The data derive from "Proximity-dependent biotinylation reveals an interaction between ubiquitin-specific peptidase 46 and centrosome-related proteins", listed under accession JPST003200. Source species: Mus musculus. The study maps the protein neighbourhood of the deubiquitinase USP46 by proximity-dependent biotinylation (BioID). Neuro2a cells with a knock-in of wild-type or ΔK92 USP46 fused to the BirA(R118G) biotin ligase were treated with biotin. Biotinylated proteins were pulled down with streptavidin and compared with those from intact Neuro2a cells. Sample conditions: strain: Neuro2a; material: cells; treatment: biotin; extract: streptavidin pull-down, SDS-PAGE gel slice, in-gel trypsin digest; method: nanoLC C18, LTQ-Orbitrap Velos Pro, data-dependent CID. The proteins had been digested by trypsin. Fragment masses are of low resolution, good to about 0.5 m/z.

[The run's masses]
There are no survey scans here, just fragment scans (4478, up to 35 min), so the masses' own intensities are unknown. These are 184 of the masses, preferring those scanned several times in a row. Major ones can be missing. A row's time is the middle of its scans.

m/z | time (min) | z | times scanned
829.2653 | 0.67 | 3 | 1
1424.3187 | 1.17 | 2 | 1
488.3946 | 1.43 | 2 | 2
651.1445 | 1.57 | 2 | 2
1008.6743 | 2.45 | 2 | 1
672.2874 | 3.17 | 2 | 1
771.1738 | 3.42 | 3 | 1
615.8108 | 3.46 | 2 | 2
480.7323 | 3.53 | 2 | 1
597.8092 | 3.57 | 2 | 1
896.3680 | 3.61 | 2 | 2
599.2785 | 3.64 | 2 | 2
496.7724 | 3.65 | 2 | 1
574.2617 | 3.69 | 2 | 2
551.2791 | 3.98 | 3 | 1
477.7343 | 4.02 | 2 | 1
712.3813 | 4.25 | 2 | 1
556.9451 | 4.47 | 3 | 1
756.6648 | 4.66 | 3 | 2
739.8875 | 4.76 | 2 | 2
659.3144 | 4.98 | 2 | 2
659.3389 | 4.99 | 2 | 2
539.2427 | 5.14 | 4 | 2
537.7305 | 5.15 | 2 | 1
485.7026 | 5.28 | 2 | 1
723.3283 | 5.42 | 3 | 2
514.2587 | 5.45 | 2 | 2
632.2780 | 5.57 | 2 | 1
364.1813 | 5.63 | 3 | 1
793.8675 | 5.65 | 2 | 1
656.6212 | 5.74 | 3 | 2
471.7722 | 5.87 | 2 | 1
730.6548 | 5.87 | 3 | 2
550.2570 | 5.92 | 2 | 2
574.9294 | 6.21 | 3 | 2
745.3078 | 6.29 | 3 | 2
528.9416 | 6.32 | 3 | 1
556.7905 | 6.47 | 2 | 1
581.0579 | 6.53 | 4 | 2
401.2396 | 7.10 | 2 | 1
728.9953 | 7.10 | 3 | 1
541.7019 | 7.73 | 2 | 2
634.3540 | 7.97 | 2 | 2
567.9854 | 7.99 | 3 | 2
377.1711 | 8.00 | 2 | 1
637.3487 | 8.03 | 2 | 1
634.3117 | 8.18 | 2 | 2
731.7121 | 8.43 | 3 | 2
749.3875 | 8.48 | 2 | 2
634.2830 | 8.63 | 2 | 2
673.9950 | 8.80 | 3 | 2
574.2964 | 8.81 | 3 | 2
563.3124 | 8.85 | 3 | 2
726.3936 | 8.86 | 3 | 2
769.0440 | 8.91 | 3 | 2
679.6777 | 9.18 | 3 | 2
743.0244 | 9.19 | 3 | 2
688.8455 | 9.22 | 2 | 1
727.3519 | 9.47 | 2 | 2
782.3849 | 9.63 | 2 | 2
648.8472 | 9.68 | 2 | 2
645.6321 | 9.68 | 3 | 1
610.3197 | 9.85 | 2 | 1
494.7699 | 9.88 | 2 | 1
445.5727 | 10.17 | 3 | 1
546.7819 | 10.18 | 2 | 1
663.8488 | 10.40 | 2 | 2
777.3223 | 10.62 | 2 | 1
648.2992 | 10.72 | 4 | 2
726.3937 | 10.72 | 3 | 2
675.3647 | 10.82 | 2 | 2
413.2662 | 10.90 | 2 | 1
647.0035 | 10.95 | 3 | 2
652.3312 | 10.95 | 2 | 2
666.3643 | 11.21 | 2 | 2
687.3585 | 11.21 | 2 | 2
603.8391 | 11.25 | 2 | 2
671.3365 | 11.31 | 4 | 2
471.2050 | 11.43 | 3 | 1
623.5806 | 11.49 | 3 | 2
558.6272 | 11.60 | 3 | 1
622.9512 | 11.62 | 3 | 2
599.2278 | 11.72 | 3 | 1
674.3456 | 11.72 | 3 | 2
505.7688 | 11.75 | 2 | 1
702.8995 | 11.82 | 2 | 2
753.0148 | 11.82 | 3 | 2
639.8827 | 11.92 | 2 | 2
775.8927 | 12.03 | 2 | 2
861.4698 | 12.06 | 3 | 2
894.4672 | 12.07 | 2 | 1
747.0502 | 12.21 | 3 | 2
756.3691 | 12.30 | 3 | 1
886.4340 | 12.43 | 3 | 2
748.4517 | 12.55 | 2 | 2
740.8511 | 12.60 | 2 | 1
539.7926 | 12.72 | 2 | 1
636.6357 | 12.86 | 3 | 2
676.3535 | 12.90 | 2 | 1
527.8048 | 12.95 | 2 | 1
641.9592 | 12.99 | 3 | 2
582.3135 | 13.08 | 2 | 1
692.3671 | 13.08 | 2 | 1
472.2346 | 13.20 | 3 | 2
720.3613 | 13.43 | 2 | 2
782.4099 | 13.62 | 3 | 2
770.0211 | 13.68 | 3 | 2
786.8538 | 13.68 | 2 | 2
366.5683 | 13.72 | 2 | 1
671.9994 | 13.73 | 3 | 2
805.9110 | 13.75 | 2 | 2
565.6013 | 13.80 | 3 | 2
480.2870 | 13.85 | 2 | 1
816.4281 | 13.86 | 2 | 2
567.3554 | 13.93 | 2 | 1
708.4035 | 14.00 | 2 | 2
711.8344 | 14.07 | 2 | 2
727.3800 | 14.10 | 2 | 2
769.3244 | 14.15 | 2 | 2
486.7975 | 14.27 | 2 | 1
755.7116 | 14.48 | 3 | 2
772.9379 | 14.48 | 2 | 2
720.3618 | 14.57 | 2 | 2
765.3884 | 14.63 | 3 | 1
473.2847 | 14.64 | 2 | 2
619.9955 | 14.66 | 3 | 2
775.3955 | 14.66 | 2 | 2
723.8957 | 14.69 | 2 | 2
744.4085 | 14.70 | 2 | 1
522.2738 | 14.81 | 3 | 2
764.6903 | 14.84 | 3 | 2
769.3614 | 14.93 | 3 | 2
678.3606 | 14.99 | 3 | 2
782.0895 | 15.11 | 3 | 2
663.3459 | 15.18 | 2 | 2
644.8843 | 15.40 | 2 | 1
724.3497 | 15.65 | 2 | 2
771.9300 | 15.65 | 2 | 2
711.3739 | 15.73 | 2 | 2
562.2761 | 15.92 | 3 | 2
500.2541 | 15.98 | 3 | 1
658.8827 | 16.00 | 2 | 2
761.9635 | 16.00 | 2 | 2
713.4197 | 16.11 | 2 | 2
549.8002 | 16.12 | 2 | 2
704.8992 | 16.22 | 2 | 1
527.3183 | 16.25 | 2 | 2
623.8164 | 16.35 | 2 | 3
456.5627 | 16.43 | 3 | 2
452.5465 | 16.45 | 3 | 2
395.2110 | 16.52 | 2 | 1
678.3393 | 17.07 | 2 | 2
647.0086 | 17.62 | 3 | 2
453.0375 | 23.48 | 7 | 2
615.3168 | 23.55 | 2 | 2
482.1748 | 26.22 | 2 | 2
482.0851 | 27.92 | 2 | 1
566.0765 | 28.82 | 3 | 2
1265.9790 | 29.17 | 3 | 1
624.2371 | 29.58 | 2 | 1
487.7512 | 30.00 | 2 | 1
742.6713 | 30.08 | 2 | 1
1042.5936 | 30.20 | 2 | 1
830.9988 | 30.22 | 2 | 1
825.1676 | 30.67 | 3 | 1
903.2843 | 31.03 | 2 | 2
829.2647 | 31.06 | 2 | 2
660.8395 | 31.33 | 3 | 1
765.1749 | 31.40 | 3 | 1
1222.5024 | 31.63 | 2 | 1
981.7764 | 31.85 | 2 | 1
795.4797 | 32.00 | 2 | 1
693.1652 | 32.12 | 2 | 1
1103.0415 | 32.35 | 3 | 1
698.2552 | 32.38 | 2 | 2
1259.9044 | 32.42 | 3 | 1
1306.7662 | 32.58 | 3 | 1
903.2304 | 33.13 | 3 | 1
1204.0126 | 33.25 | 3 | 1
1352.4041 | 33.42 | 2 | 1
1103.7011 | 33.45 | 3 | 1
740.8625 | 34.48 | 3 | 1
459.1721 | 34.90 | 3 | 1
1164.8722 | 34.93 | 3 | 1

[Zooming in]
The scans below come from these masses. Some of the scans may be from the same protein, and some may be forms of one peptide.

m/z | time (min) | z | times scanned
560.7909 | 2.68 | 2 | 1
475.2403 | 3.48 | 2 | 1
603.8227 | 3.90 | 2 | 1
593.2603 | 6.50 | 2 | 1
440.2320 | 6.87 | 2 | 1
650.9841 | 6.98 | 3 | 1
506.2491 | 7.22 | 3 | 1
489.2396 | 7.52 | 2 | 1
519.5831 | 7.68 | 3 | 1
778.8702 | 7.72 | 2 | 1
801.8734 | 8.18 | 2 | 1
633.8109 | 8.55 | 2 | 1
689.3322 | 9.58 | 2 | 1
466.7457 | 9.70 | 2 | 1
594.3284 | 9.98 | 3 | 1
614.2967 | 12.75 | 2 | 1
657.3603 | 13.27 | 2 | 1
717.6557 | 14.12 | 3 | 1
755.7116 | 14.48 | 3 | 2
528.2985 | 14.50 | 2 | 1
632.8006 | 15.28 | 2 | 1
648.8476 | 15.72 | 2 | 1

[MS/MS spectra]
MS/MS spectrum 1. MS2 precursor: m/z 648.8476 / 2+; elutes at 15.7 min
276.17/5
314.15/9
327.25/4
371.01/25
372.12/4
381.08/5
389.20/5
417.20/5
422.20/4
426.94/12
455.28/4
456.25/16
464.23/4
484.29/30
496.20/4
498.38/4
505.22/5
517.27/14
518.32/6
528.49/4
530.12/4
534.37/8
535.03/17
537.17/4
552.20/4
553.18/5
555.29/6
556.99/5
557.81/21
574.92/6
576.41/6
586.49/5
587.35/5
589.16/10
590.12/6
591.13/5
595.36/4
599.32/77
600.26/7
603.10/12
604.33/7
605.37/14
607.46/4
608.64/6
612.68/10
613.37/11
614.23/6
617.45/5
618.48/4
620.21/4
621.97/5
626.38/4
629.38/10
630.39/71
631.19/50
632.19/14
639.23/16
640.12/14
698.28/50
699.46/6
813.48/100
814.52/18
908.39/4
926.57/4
Fragment assignments: 276.17 y2+ +EK | 389.20 y3+ +I | 813.48 y7+ | 926.57 y8+ +L | 557.81 y10++ +MG | 314.15 b3+ +(-17.03)-QAM | 371.01 b4+ +G | 484.29 b5+ +L | 908.39 b9+ | 456.25 a5+ | 599.32 y5+ or b6+ | 698.28 b7+ or y6+ | 814.52 y7+ iso1
Suggested sequence: (-17.03)-QAMGLDVPIIEK
Assignment confidence: 0.99

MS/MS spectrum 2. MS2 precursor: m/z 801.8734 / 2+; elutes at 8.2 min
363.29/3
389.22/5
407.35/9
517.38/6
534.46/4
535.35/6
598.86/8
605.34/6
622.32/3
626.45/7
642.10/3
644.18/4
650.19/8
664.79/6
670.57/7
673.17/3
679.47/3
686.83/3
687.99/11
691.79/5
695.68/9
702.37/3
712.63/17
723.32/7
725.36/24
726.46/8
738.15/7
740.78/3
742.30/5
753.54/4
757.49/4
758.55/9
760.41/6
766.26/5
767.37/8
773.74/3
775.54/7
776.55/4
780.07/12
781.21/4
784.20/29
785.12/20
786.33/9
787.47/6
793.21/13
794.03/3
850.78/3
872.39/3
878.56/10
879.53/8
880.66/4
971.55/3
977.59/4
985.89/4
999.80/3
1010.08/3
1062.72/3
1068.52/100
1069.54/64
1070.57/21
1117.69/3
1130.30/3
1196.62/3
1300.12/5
Fragment assignments: 626.45 y4+ | 725.36 y5+ +V | 971.55 y7+ +MD | 1068.52 y8+ +P | 1196.62 y9+ +K | 407.35 b4+ | 535.35 b5+ +K | 878.56 b8+ +PMD | 977.59 b9+ +V | 389.22 b4-H2O+ | 517.38 b5-H2O+ | 793.21 precursor-H2O++ | 726.46 y5+ iso1 | 1069.54 y8+ iso1
Suggested sequence: TGFTKPMDVYC(+57.02)QR
Assignment confidence: 0.99

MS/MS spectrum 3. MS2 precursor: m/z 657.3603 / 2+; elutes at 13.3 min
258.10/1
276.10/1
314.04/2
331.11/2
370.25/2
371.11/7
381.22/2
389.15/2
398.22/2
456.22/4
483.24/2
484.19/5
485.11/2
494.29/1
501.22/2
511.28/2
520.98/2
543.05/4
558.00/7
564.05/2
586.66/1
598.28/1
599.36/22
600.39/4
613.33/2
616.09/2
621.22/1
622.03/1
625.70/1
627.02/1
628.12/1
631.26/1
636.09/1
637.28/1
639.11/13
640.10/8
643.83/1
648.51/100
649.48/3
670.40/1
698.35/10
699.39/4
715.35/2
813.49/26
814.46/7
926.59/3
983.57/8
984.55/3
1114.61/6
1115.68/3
Compared with scan 1, the neutral mass is about 17.03 Da heavier. Recurring here: scan 1's y7+, y8+ and y10++.
Fragment assignments: 599.36 y5+ | 813.49 y7+ +DV | 926.59 y8+ +L | 983.57 y9+ +G | 1114.61 y10+ +M | 558.00 y10++ | 715.35 b7+ | 371.11 b4-NH3+ | 484.19 b5-NH3+ | 698.35 y6+ or b7-NH3+ | 648.51 precursor-H2O++ | 485.11 b5-NH3+ iso1 | 600.39 y5+ iso1 | 814.46 y7+ iso1 | 984.55 y9+ iso1 | 1115.68 y10+ iso1
Suggested sequence: QAMGLDVPIIEK
Assignment confidence: 0.99

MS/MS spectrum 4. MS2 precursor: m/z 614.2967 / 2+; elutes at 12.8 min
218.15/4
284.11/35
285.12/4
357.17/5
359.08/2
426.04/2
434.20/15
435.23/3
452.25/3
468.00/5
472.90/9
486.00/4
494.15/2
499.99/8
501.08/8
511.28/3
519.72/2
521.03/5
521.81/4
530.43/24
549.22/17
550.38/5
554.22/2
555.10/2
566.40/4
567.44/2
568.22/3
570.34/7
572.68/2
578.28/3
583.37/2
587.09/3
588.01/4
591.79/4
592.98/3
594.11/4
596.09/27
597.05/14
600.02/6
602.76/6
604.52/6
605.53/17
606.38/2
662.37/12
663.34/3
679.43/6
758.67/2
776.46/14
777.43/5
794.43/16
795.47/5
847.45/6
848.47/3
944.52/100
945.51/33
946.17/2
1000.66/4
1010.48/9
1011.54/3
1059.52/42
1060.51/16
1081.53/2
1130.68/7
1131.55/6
Fragment assignments: 434.20 y4+ | 530.43 b5+ | 794.43 b7+ +TY | 1081.53 b10+ +STV | 776.46 b7-H2O+ | 605.53 precursor-H2O++ | 435.23 y4+ iso1 | 795.47 b7+ iso1
Suggested sequence: GQSEQTYSTVK
Assignment confidence: 0.65
Close rivals: FHERSHTGEK, 0.05

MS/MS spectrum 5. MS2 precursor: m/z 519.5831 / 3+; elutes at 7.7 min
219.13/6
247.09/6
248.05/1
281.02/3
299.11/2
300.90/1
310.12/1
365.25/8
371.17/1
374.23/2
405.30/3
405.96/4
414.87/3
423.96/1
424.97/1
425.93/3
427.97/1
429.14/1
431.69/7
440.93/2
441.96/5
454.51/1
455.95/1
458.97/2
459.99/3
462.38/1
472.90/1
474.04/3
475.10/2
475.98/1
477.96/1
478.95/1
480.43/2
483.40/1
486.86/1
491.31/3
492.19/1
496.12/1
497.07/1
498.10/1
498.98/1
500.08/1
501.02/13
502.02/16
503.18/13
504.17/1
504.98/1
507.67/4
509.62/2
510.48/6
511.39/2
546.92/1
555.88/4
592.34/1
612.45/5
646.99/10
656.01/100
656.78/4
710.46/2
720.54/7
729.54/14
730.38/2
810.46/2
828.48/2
Fragment assignments: 365.25 y6++ | 491.31 y8++ +HD | 555.88 y9++ +E | 612.45 y10++ +L | 656.01 y11++ +S | 729.54 y12++ +F | 247.09 b2+ +VF | 414.87 b7++ | 646.99 y11-H2O++ | 219.13 a2+
Suggested sequence: VFSLEHDPEEAQR
Assignment confidence: 0.99

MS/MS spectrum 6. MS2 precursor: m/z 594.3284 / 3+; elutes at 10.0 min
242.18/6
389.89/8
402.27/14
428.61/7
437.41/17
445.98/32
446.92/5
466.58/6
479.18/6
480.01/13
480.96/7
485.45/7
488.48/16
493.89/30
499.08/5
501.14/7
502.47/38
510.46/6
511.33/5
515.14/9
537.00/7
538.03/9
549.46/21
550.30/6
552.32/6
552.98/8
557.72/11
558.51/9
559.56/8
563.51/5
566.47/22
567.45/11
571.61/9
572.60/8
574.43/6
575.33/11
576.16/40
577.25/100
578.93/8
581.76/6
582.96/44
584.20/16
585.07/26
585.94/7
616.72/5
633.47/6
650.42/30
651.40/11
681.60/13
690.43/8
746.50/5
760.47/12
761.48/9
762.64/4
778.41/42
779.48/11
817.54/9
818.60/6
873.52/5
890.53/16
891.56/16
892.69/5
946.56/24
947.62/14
Fragment assignments: 402.27 y4+ | 549.46 y5+ +F | 650.42 y6+ +T | 778.41 y7+ +Q | 389.89 y7++ | 891.56 y8+ +L | 510.46 y9++ +Q | 890.53 b8+ | 445.98 b8++ | 502.47 b9++ +L | 566.47 b10++ +Q | 690.43 b12++ +TF | 633.47 y6-NH3+ | 760.47 y7-H2O+ | 681.60 b12-H2O++ | 550.30 y5+ iso1 | 651.40 y6+ iso1 | 779.48 y7+ iso1 | 892.69 y8+ iso1
Suggested sequence: VLHLANNQLQTFPASK
Assignment confidence: 0.99

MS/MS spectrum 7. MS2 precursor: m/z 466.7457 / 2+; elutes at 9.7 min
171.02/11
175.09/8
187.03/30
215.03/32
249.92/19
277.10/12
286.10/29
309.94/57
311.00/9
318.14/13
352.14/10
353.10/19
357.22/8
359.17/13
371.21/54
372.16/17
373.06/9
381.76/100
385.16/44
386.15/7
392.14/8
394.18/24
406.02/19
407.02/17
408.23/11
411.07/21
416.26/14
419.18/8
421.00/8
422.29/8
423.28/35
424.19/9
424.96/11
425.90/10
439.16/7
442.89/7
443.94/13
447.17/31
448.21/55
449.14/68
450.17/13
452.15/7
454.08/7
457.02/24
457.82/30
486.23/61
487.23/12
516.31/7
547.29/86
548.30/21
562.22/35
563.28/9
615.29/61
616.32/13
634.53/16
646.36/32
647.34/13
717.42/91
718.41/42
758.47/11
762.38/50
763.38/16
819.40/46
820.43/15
Fragment assignments: 175.09 y1+ +R | 371.21 y3+ +PV | 486.23 y4+ +D | 615.29 y5+ +E | 762.38 y6+ +F | 381.76 y6++ | 819.40 y7+ +G | 171.02 b2+ +LG | 318.14 b3+ +F | 447.17 b4+ +E | 562.22 b5+ +D | 758.47 b7+ +PV | 419.18 a4+ | 457.82 precursor-H2O++ | 372.16 y3+ iso1 | 487.23 y4+ iso1 | 563.28 b5+ iso1 | 616.32 y5+ iso1 | 763.38 y6+ iso1 | 820.43 y7+ iso1
Suggested sequence: LGFEDPVR
Assignment confidence: 0.99

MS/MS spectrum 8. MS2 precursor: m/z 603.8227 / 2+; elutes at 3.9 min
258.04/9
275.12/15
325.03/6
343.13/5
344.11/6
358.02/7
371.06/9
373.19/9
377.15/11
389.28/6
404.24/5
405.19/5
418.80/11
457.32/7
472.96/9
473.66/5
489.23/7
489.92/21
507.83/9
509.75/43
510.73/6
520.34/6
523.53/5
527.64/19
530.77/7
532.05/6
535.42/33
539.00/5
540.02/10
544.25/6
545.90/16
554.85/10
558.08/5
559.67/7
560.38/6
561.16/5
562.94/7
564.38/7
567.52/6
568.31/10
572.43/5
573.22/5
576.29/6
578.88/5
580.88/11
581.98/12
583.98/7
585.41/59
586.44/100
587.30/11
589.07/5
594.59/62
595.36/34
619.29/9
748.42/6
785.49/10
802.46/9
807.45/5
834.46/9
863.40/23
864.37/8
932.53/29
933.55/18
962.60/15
Fragment assignments: 373.19 y3+ +PEK | 785.49 y7+ | 932.53 y8+ +F | 535.42 y9++ +H | 275.12 b2+ +HH | 834.46 b7+ | 404.24 b3-H2O+ | 594.59 precursor-H2O++ | 933.55 y8+ iso1
Suggested sequence: HHFGINKPEK
Assignment confidence: 0.95

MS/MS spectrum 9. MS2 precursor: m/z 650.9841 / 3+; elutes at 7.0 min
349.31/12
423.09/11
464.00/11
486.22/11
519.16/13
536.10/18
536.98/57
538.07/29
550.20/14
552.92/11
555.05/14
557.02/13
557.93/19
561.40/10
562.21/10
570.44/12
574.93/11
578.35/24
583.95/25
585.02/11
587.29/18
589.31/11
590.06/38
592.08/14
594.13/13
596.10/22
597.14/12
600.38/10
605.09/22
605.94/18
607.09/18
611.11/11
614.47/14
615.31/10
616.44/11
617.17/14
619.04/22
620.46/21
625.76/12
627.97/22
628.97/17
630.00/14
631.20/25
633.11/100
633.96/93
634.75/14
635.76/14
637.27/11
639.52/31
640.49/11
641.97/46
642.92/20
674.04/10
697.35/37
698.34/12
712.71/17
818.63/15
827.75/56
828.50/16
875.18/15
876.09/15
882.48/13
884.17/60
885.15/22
Fragment assignments: 596.10 y4+ | 697.35 y5+ +T | 827.75 y14++ | 884.17 y15++ +I | 578.35 b11++ | 698.34 y5+ iso1
Suggested sequence: AIITEDNKVNGVTC(+57.02)C(+57.02)TR
Assignment confidence: 0.98

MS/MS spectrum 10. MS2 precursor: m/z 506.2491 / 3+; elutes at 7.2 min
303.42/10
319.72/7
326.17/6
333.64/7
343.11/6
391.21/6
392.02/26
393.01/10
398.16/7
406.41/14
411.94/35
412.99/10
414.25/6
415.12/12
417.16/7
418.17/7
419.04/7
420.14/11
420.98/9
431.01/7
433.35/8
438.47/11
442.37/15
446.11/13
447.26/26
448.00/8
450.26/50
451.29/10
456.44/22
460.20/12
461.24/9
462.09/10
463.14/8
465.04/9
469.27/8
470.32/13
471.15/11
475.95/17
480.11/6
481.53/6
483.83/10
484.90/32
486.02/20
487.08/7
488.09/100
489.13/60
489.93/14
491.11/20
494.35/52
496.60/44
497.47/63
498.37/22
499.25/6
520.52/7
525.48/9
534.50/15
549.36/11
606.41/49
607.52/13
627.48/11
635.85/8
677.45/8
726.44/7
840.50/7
Fragment assignments: 303.42 y2+ +QR | 450.26 y3+ +F | 549.36 y4+ +V | 606.41 y5+ +G | 677.45 y6+ +A | 462.09 y9++ +ASS | 840.50 b8+ | 456.44 b9++ +A | 484.90 b10++ +G | 534.50 b11++ +V | 343.11 b3-H2O+ | 411.94 b8-H2O++ | 475.95 b10-H2O++ | 525.48 b11-H2O++ | 451.29 y3+ iso1 | 607.52 y5+ iso1
Suggested sequence: C(+57.02)SLHPASSAGVFQR
Assignment confidence: 0.99

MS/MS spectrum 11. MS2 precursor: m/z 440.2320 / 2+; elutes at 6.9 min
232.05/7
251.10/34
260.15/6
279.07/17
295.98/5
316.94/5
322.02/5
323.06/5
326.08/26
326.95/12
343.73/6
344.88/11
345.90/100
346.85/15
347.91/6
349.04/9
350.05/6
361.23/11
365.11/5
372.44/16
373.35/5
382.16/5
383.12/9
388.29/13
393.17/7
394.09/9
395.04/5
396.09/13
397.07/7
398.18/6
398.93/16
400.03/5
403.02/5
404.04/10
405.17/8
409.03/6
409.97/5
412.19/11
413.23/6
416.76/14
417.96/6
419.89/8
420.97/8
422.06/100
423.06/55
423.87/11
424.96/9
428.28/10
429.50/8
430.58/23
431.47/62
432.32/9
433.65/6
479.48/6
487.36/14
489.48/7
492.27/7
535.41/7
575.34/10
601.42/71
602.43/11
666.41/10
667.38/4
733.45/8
Fragment assignments: 260.15 y2+ +IK | 388.29 y3+ +Q | 487.36 y4+ +V | 601.42 y5+ +N | 279.07 b2+ +DY | 393.17 b3+ +N | 492.27 b4+ +V | 733.45 b6+ +QI | 251.10 a2+ | 365.11 a3+ | 431.47 precursor-H2O++ | 602.43 y5+ iso1
Suggested sequence: DYNVQIK
Assignment confidence: 0.90

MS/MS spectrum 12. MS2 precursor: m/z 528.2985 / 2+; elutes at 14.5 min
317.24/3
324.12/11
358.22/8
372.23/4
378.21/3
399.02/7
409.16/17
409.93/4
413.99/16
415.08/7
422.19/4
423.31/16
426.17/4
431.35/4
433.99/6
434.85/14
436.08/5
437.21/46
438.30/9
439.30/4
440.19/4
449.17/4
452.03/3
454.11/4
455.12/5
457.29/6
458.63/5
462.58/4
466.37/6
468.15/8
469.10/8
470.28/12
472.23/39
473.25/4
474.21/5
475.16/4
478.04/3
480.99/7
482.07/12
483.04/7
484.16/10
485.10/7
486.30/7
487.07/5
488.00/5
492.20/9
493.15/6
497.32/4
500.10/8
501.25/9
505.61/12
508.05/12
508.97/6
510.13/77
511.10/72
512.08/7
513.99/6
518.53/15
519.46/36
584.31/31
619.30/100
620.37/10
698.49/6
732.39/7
Fragment assignments: 358.22 y3+ +NPK | 472.23 y4+ +N | 619.30 y5+ +F | 732.39 y6+ +L | 423.31 y7++ +L | 324.12 b3+ +(-17.03)-QVL | 437.21 b4+ +L | 584.31 b5+ +F | 519.46 precursor-H2O++ | 438.30 b4+ iso1 | 473.25 y4+ iso1 | 620.37 y5+ iso1
Suggested sequence: (-17.03)-QVLLFNNPK
Assignment confidence: 0.95

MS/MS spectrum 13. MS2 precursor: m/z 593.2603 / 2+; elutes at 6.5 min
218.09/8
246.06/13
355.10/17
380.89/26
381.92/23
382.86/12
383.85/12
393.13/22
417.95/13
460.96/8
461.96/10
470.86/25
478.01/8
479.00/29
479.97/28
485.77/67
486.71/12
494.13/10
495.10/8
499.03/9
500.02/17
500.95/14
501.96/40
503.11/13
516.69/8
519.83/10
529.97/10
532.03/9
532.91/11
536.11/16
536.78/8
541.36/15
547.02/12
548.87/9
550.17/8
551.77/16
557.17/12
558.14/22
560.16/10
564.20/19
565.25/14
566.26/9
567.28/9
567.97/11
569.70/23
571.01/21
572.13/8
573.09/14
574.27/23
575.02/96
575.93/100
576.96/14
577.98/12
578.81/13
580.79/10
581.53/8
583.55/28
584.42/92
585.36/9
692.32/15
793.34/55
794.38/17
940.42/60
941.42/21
Fragment assignments: 564.20 y4+ | 692.32 y5+ +Q | 793.34 y6+ +T | 940.42 y7+ +F | 470.86 y7++ | 246.06 b2+ +NM | 393.13 b3+ +F | 494.13 b4+ +T | 218.09 a2+ | 584.42 precursor-H2O++ | 794.38 y6+ iso1 | 941.42 y7+ iso1
Suggested sequence: NMFTQC(+57.02)QTR
Assignment confidence: 0.99

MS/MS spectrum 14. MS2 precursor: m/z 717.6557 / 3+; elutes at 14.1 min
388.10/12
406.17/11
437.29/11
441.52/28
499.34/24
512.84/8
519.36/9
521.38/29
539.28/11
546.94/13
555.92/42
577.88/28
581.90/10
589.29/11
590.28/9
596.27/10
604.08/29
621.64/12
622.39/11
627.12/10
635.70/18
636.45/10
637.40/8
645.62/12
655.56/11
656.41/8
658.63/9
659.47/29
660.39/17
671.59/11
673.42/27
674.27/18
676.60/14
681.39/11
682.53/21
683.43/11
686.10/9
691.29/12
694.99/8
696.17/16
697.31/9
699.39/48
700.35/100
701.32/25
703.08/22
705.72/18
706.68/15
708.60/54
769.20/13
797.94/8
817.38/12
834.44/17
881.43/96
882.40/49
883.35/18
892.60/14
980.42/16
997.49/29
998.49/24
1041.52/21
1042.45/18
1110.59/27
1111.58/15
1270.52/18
Fragment assignments: 596.27 y5+ | 881.43 y8+ +PST | 1041.52 y9+ +C(+57.02) | 521.38 y9++ | 577.88 y10++ +I | 659.47 y11++ +Y | 519.36 b5+ | 834.44 b8+ +DSI | 997.49 b9+ +Y | 499.34 b9++ | 1110.59 b10+ +I | 555.92 b10++ | 1270.52 b11+ +C(+57.02) | 546.94 b10-H2O++ | 882.40 y8+ iso1 | 1111.58 b10+ iso1
Suggested sequence: EGANFDSIYIC(+57.02)PSTFAC(+57.02)AK
Assignment confidence: 0.90

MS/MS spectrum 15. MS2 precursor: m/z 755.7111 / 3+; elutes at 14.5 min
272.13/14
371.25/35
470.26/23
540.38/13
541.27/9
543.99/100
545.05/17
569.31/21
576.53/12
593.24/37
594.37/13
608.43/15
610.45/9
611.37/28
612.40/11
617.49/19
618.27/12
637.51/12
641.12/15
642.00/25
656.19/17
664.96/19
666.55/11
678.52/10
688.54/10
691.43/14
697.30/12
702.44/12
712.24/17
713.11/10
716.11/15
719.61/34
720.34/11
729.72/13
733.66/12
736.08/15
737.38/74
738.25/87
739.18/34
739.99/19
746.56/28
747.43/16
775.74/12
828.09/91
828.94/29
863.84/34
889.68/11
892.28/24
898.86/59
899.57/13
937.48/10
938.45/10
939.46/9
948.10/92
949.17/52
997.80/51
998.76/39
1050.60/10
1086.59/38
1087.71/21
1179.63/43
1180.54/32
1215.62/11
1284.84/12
Fragment assignments: 272.13 y2+ +PR | 371.25 y3+ +V | 470.26 y4+ +V | 617.49 y5+ +F | 1086.59 y9+ | 543.99 y9++ | 1215.62 y10+ +E | 608.43 y10++ | 664.96 y11++ +L | 828.09 y14++ +PTQ | 863.84 y15++ +A | 540.38 b5+ | 611.37 b6+ +A | 937.48 b9+ +PTQ | 1050.60 b10+ +L | 1179.63 b11+ +E | 948.10 b17++ | 997.80 b18++ +V | 898.86 y16++ or b16++ | 612.40 b6+ iso1 | 1087.71 y9+ iso1 | 1180.54 b11+ iso1
Suggested sequence: TGYFAAPTQLEPEDQFVVPR
Assignment confidence: 0.99

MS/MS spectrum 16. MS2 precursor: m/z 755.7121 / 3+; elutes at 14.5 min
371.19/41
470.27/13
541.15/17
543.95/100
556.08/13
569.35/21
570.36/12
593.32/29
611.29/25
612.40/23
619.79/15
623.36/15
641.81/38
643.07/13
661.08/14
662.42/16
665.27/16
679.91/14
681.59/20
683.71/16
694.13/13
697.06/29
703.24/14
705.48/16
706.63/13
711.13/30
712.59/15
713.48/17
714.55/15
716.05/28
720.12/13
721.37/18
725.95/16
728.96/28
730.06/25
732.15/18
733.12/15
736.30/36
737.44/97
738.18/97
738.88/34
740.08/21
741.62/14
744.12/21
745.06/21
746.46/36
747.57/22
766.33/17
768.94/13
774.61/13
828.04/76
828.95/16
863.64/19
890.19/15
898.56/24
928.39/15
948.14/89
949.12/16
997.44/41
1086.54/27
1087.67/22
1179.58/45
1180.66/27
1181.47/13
The same precursor as scan 15 and at about the same time. The peaks in common include scan 15's b17++, b18++, y3+, y4+, y9+, y9++, y14++ and y15++.
Fragment assignments: 371.19 y3+ +VPR | 470.27 y4+ +V | 1086.54 y9+ | 543.95 y9++ | 728.96 y12++ +QLE | 828.04 y14++ +PT | 863.64 y15++ +A | 611.29 b6+ | 1179.58 b11+ | 703.24 b13++ +PE | 898.56 b16++ +DQF | 948.14 b17++ +V | 997.44 b18++ +V | 593.32 b6-H2O+ | 1087.67 y9+ iso1 | 1180.66 b11+ iso1
Suggested sequence: TGYFAAPTQLEPEDQFVVPR
Assignment confidence: 0.90

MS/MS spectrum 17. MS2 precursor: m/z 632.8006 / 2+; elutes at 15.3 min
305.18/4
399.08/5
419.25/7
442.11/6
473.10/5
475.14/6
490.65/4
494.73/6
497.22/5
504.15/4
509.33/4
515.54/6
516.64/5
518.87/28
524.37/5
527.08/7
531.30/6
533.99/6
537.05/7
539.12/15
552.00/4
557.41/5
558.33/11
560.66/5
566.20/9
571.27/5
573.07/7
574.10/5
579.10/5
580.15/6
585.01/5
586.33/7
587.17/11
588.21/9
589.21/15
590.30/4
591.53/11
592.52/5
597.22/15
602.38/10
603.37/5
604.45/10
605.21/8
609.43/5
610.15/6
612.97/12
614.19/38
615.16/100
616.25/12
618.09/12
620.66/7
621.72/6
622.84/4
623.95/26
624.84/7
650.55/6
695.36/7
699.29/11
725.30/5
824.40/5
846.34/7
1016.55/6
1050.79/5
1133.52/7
Fragment assignments: 419.25 y4+ | 566.20 y5+ +F | 695.36 y6+ +E | 824.40 y7+ +E | 699.29 b6+ | 846.34 b7+ +F | 1133.52 b10+ +DTA | 1016.55 y9-H2O+ | 623.95 precursor-H2O++
Suggested sequence: TEPLEEFDTAL
Assignment confidence: 0.90

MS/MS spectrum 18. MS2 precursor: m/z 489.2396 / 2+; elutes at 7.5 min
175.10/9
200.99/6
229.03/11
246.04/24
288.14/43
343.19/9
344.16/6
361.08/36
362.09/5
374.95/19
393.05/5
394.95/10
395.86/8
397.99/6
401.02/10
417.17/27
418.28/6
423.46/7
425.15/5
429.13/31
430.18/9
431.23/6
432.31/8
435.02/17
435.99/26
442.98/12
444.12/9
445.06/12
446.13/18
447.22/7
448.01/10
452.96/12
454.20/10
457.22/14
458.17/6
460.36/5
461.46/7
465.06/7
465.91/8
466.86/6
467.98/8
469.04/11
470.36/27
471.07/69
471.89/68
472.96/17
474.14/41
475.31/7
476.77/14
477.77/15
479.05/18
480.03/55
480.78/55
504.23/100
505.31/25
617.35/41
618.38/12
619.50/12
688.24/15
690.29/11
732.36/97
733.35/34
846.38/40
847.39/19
Fragment assignments: 175.10 y1+ +R | 288.14 y2+ +I | 417.17 y3+ +E | 504.23 y4+ +S | 617.35 y5+ +L | 732.36 y6+ +D | 846.38 y7+ +N | 246.04 b2+ +MN | 361.08 b3+ +D | 474.14 b4+ +L | 690.29 b6+ +SE | 229.03 b2-NH3+ | 457.22 b4-NH3+ | 446.13 a4+ | 480.03 precursor-H2O++ | 362.09 b3+ iso1 | 418.28 y3+ iso1 | 458.17 b4-NH3+ iso1 | 475.31 b4+ iso1 | 505.31 y4+ iso1 | 618.38 y5+ iso1 | 733.35 y6+ iso1 | 847.39 y7+ iso1
Suggested sequence: MNDLSEIR
Assignment confidence: 0.99

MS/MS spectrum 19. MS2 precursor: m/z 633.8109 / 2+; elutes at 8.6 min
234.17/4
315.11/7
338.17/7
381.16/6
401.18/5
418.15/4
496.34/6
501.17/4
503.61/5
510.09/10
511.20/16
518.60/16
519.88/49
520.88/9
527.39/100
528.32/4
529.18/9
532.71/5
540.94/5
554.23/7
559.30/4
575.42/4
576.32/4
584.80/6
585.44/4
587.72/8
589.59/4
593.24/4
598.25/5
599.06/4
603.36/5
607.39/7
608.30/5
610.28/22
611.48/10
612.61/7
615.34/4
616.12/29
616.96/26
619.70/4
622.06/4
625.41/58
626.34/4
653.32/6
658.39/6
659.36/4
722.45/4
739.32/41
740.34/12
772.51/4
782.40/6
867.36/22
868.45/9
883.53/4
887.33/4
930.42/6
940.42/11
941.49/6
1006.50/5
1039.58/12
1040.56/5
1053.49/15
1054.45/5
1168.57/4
Fragment assignments: none
Suggested sequence: unknown

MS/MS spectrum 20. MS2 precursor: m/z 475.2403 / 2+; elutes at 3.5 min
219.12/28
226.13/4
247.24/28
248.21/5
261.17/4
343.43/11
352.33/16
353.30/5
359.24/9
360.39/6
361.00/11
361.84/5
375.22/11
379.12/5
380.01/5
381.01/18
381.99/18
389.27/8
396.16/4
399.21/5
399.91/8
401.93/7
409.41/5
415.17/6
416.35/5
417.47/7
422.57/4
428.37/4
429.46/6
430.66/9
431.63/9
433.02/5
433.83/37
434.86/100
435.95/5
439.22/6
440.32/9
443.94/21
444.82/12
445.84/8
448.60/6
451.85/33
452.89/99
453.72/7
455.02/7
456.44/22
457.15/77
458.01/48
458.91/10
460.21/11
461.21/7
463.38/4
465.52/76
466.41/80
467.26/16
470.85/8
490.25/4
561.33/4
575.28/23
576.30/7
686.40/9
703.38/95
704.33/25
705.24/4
Fragment assignments: 261.17 y2+ +NK | 389.27 y3+ +Q | 460.21 y4+ +A | 575.28 y5+ +D | 703.38 y6+ +Q | 352.33 y6++ | 247.24 b2+ +FV | 375.22 b3+ +Q | 490.25 b4+ +D | 561.33 b5+ +A | 219.12 a2+ | 466.41 precursor-H2O++ | 576.30 y5+ iso1 | 704.33 y6+ iso1
Suggested sequence: FVQDAQNK
Assignment confidence: 0.99

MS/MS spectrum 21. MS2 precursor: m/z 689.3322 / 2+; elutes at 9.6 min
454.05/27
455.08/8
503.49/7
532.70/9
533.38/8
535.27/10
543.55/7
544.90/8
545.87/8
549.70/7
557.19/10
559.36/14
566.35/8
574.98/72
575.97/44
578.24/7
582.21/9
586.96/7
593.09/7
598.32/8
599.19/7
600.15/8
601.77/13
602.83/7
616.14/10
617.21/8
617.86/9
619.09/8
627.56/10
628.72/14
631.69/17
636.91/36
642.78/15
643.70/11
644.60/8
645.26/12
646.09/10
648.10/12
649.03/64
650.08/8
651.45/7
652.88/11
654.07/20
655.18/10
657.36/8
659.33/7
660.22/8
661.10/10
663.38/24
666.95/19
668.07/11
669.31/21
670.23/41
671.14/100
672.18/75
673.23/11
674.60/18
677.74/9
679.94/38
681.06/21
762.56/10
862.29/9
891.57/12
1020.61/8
Fragment assignments: 535.27 y4+ | 663.38 y5+ +K | 762.56 y6+ +V | 891.57 y7+ +E | 1020.61 y8+ +E | 616.14 b5+ | 598.32 b5-H2O+ | 679.94 precursor-H2O++
Suggested sequence: DLEEEVKEQMK
Assignment confidence: 0.99

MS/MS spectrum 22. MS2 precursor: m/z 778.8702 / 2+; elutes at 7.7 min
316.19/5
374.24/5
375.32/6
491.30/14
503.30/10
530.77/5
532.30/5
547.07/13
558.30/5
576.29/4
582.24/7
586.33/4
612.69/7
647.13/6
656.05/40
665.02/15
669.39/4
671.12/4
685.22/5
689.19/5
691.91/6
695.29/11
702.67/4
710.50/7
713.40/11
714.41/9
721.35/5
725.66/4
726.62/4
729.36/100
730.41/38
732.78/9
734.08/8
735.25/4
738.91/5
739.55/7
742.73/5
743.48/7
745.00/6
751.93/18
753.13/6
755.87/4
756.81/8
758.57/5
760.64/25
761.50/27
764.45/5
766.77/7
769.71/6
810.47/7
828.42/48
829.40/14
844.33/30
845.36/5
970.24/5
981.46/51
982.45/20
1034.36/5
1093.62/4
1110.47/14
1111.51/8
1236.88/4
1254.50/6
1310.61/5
Fragment assignments: 374.24 y3+ +AQR | 503.30 y4+ +E | 729.36 y6+ +PE | 844.33 y7+ +D | 981.46 y8+ +H | 491.30 y8++ | 1110.47 y9+ +E | 1310.61 y11+ +SL | 656.05 y11++ | 576.29 b5+ | 713.40 b6+ +H | 828.42 b7+ +D | 1254.50 b11+ | 316.19 b3-H2O+ | 558.30 b5-H2O+ | 695.29 b6-H2O+ | 810.47 b7-H2O+ | 730.41 y6+ iso1 | 829.40 b7+ iso1 | 845.36 y7+ iso1 | 982.45 y8+ iso1 | 1111.51 y9+ iso1
Suggested sequence: VFSLEHDPEEAQR
Assignment confidence: 0.99

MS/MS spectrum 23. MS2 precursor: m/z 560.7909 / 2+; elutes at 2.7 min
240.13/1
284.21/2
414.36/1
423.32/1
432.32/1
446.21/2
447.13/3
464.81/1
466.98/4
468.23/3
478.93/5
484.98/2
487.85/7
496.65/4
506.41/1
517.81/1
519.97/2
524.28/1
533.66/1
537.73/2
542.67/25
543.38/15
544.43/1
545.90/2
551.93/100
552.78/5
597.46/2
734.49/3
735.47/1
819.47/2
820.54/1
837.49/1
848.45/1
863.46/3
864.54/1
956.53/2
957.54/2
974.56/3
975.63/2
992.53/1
Fragment assignments: 468.23 y4+ | 734.49 y6+ +HE | 863.46 y7+ +E | 837.49 b7+ | 956.53 b8-H2O+ | 551.93 precursor-H2O++ | 735.47 y6+ iso1 | 864.54 y7+ iso1
Suggested sequence: EKEHEALHK
Assignment confidence: 0.99

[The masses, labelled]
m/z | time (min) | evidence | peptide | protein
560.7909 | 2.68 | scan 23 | EKEHEALHK | Inpp5f
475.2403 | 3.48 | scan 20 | FVQDAQNK | Inpp5f
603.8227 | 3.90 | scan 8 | HHFGINKPEK | Inpp5f
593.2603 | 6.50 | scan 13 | NMFTQC(+57.02)QTR | Inpp5f
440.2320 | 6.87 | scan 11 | DYNVQIK | Hdlbp
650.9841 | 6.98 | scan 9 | AIITEDNKVNGVTC(+57.02)C(+57.02)TR | Phlpp2
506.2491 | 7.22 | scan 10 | C(+57.02)SLHPASSAGVFQR | Phlpp2
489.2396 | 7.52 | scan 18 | MNDLSEIR | Inpp5f
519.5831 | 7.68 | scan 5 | VFSLEHDPEEAQR | Phlpp2
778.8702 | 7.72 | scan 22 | VFSLEHDPEEAQR | Phlpp2
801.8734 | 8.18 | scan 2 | TGFTKPMDVYC(+57.02)QR | Inpp5f
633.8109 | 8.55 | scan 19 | not assigned | -
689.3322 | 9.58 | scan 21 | DLEEEVKEQMK | Phlpp2
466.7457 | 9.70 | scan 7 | LGFEDPVR | Phlpp2
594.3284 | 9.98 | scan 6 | VLHLANNQLQTFPASK | Phlpp2
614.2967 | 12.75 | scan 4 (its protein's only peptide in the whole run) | GQSEQTYSTVK (uncertain) | Epha10, if the peptide is right (rests on one peptide)
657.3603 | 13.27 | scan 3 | QAMGLDVPIIEK | Inpp5f
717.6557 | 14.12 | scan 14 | EGANFDSIYIC(+57.02)PSTFAC(+57.02)AK | Hdac6
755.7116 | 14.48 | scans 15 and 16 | TGYFAAPTQLEPEDQFVVPR | Phlpp2
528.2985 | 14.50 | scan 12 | (-17.03)-QVLLFNNPK | Inpp5f
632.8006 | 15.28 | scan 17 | TEPLEEFDTAL | Phlpp2
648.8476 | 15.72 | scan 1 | (-17.03)-QAMGLDVPIIEK | Inpp5f

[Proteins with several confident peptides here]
- Scans 1, 2, 3, 8, 12, 13, 18, 20 and 23: 8 peptides of Phosphatidylinositide phosphatase SAC2 (Inpp5f, Q8CDA1). These scans cover residues 110-119, 394-402, 581-589, 735-746, 951-979 and 1120-1128 of its 1132 residues.
- Scans 5, 6, 7, 9, 10, 15, 16, 17, 21 and 22: 8 peptides of PH domain leucine-rich repeat-containing protein phosphatase 2 (Phlpp2, Q8BXA7). These scans cover residues 111-118, 645-660, 914-926, 932-948, 1115-1128, 1263-1293 and 1310-1320 of its 1320 residues.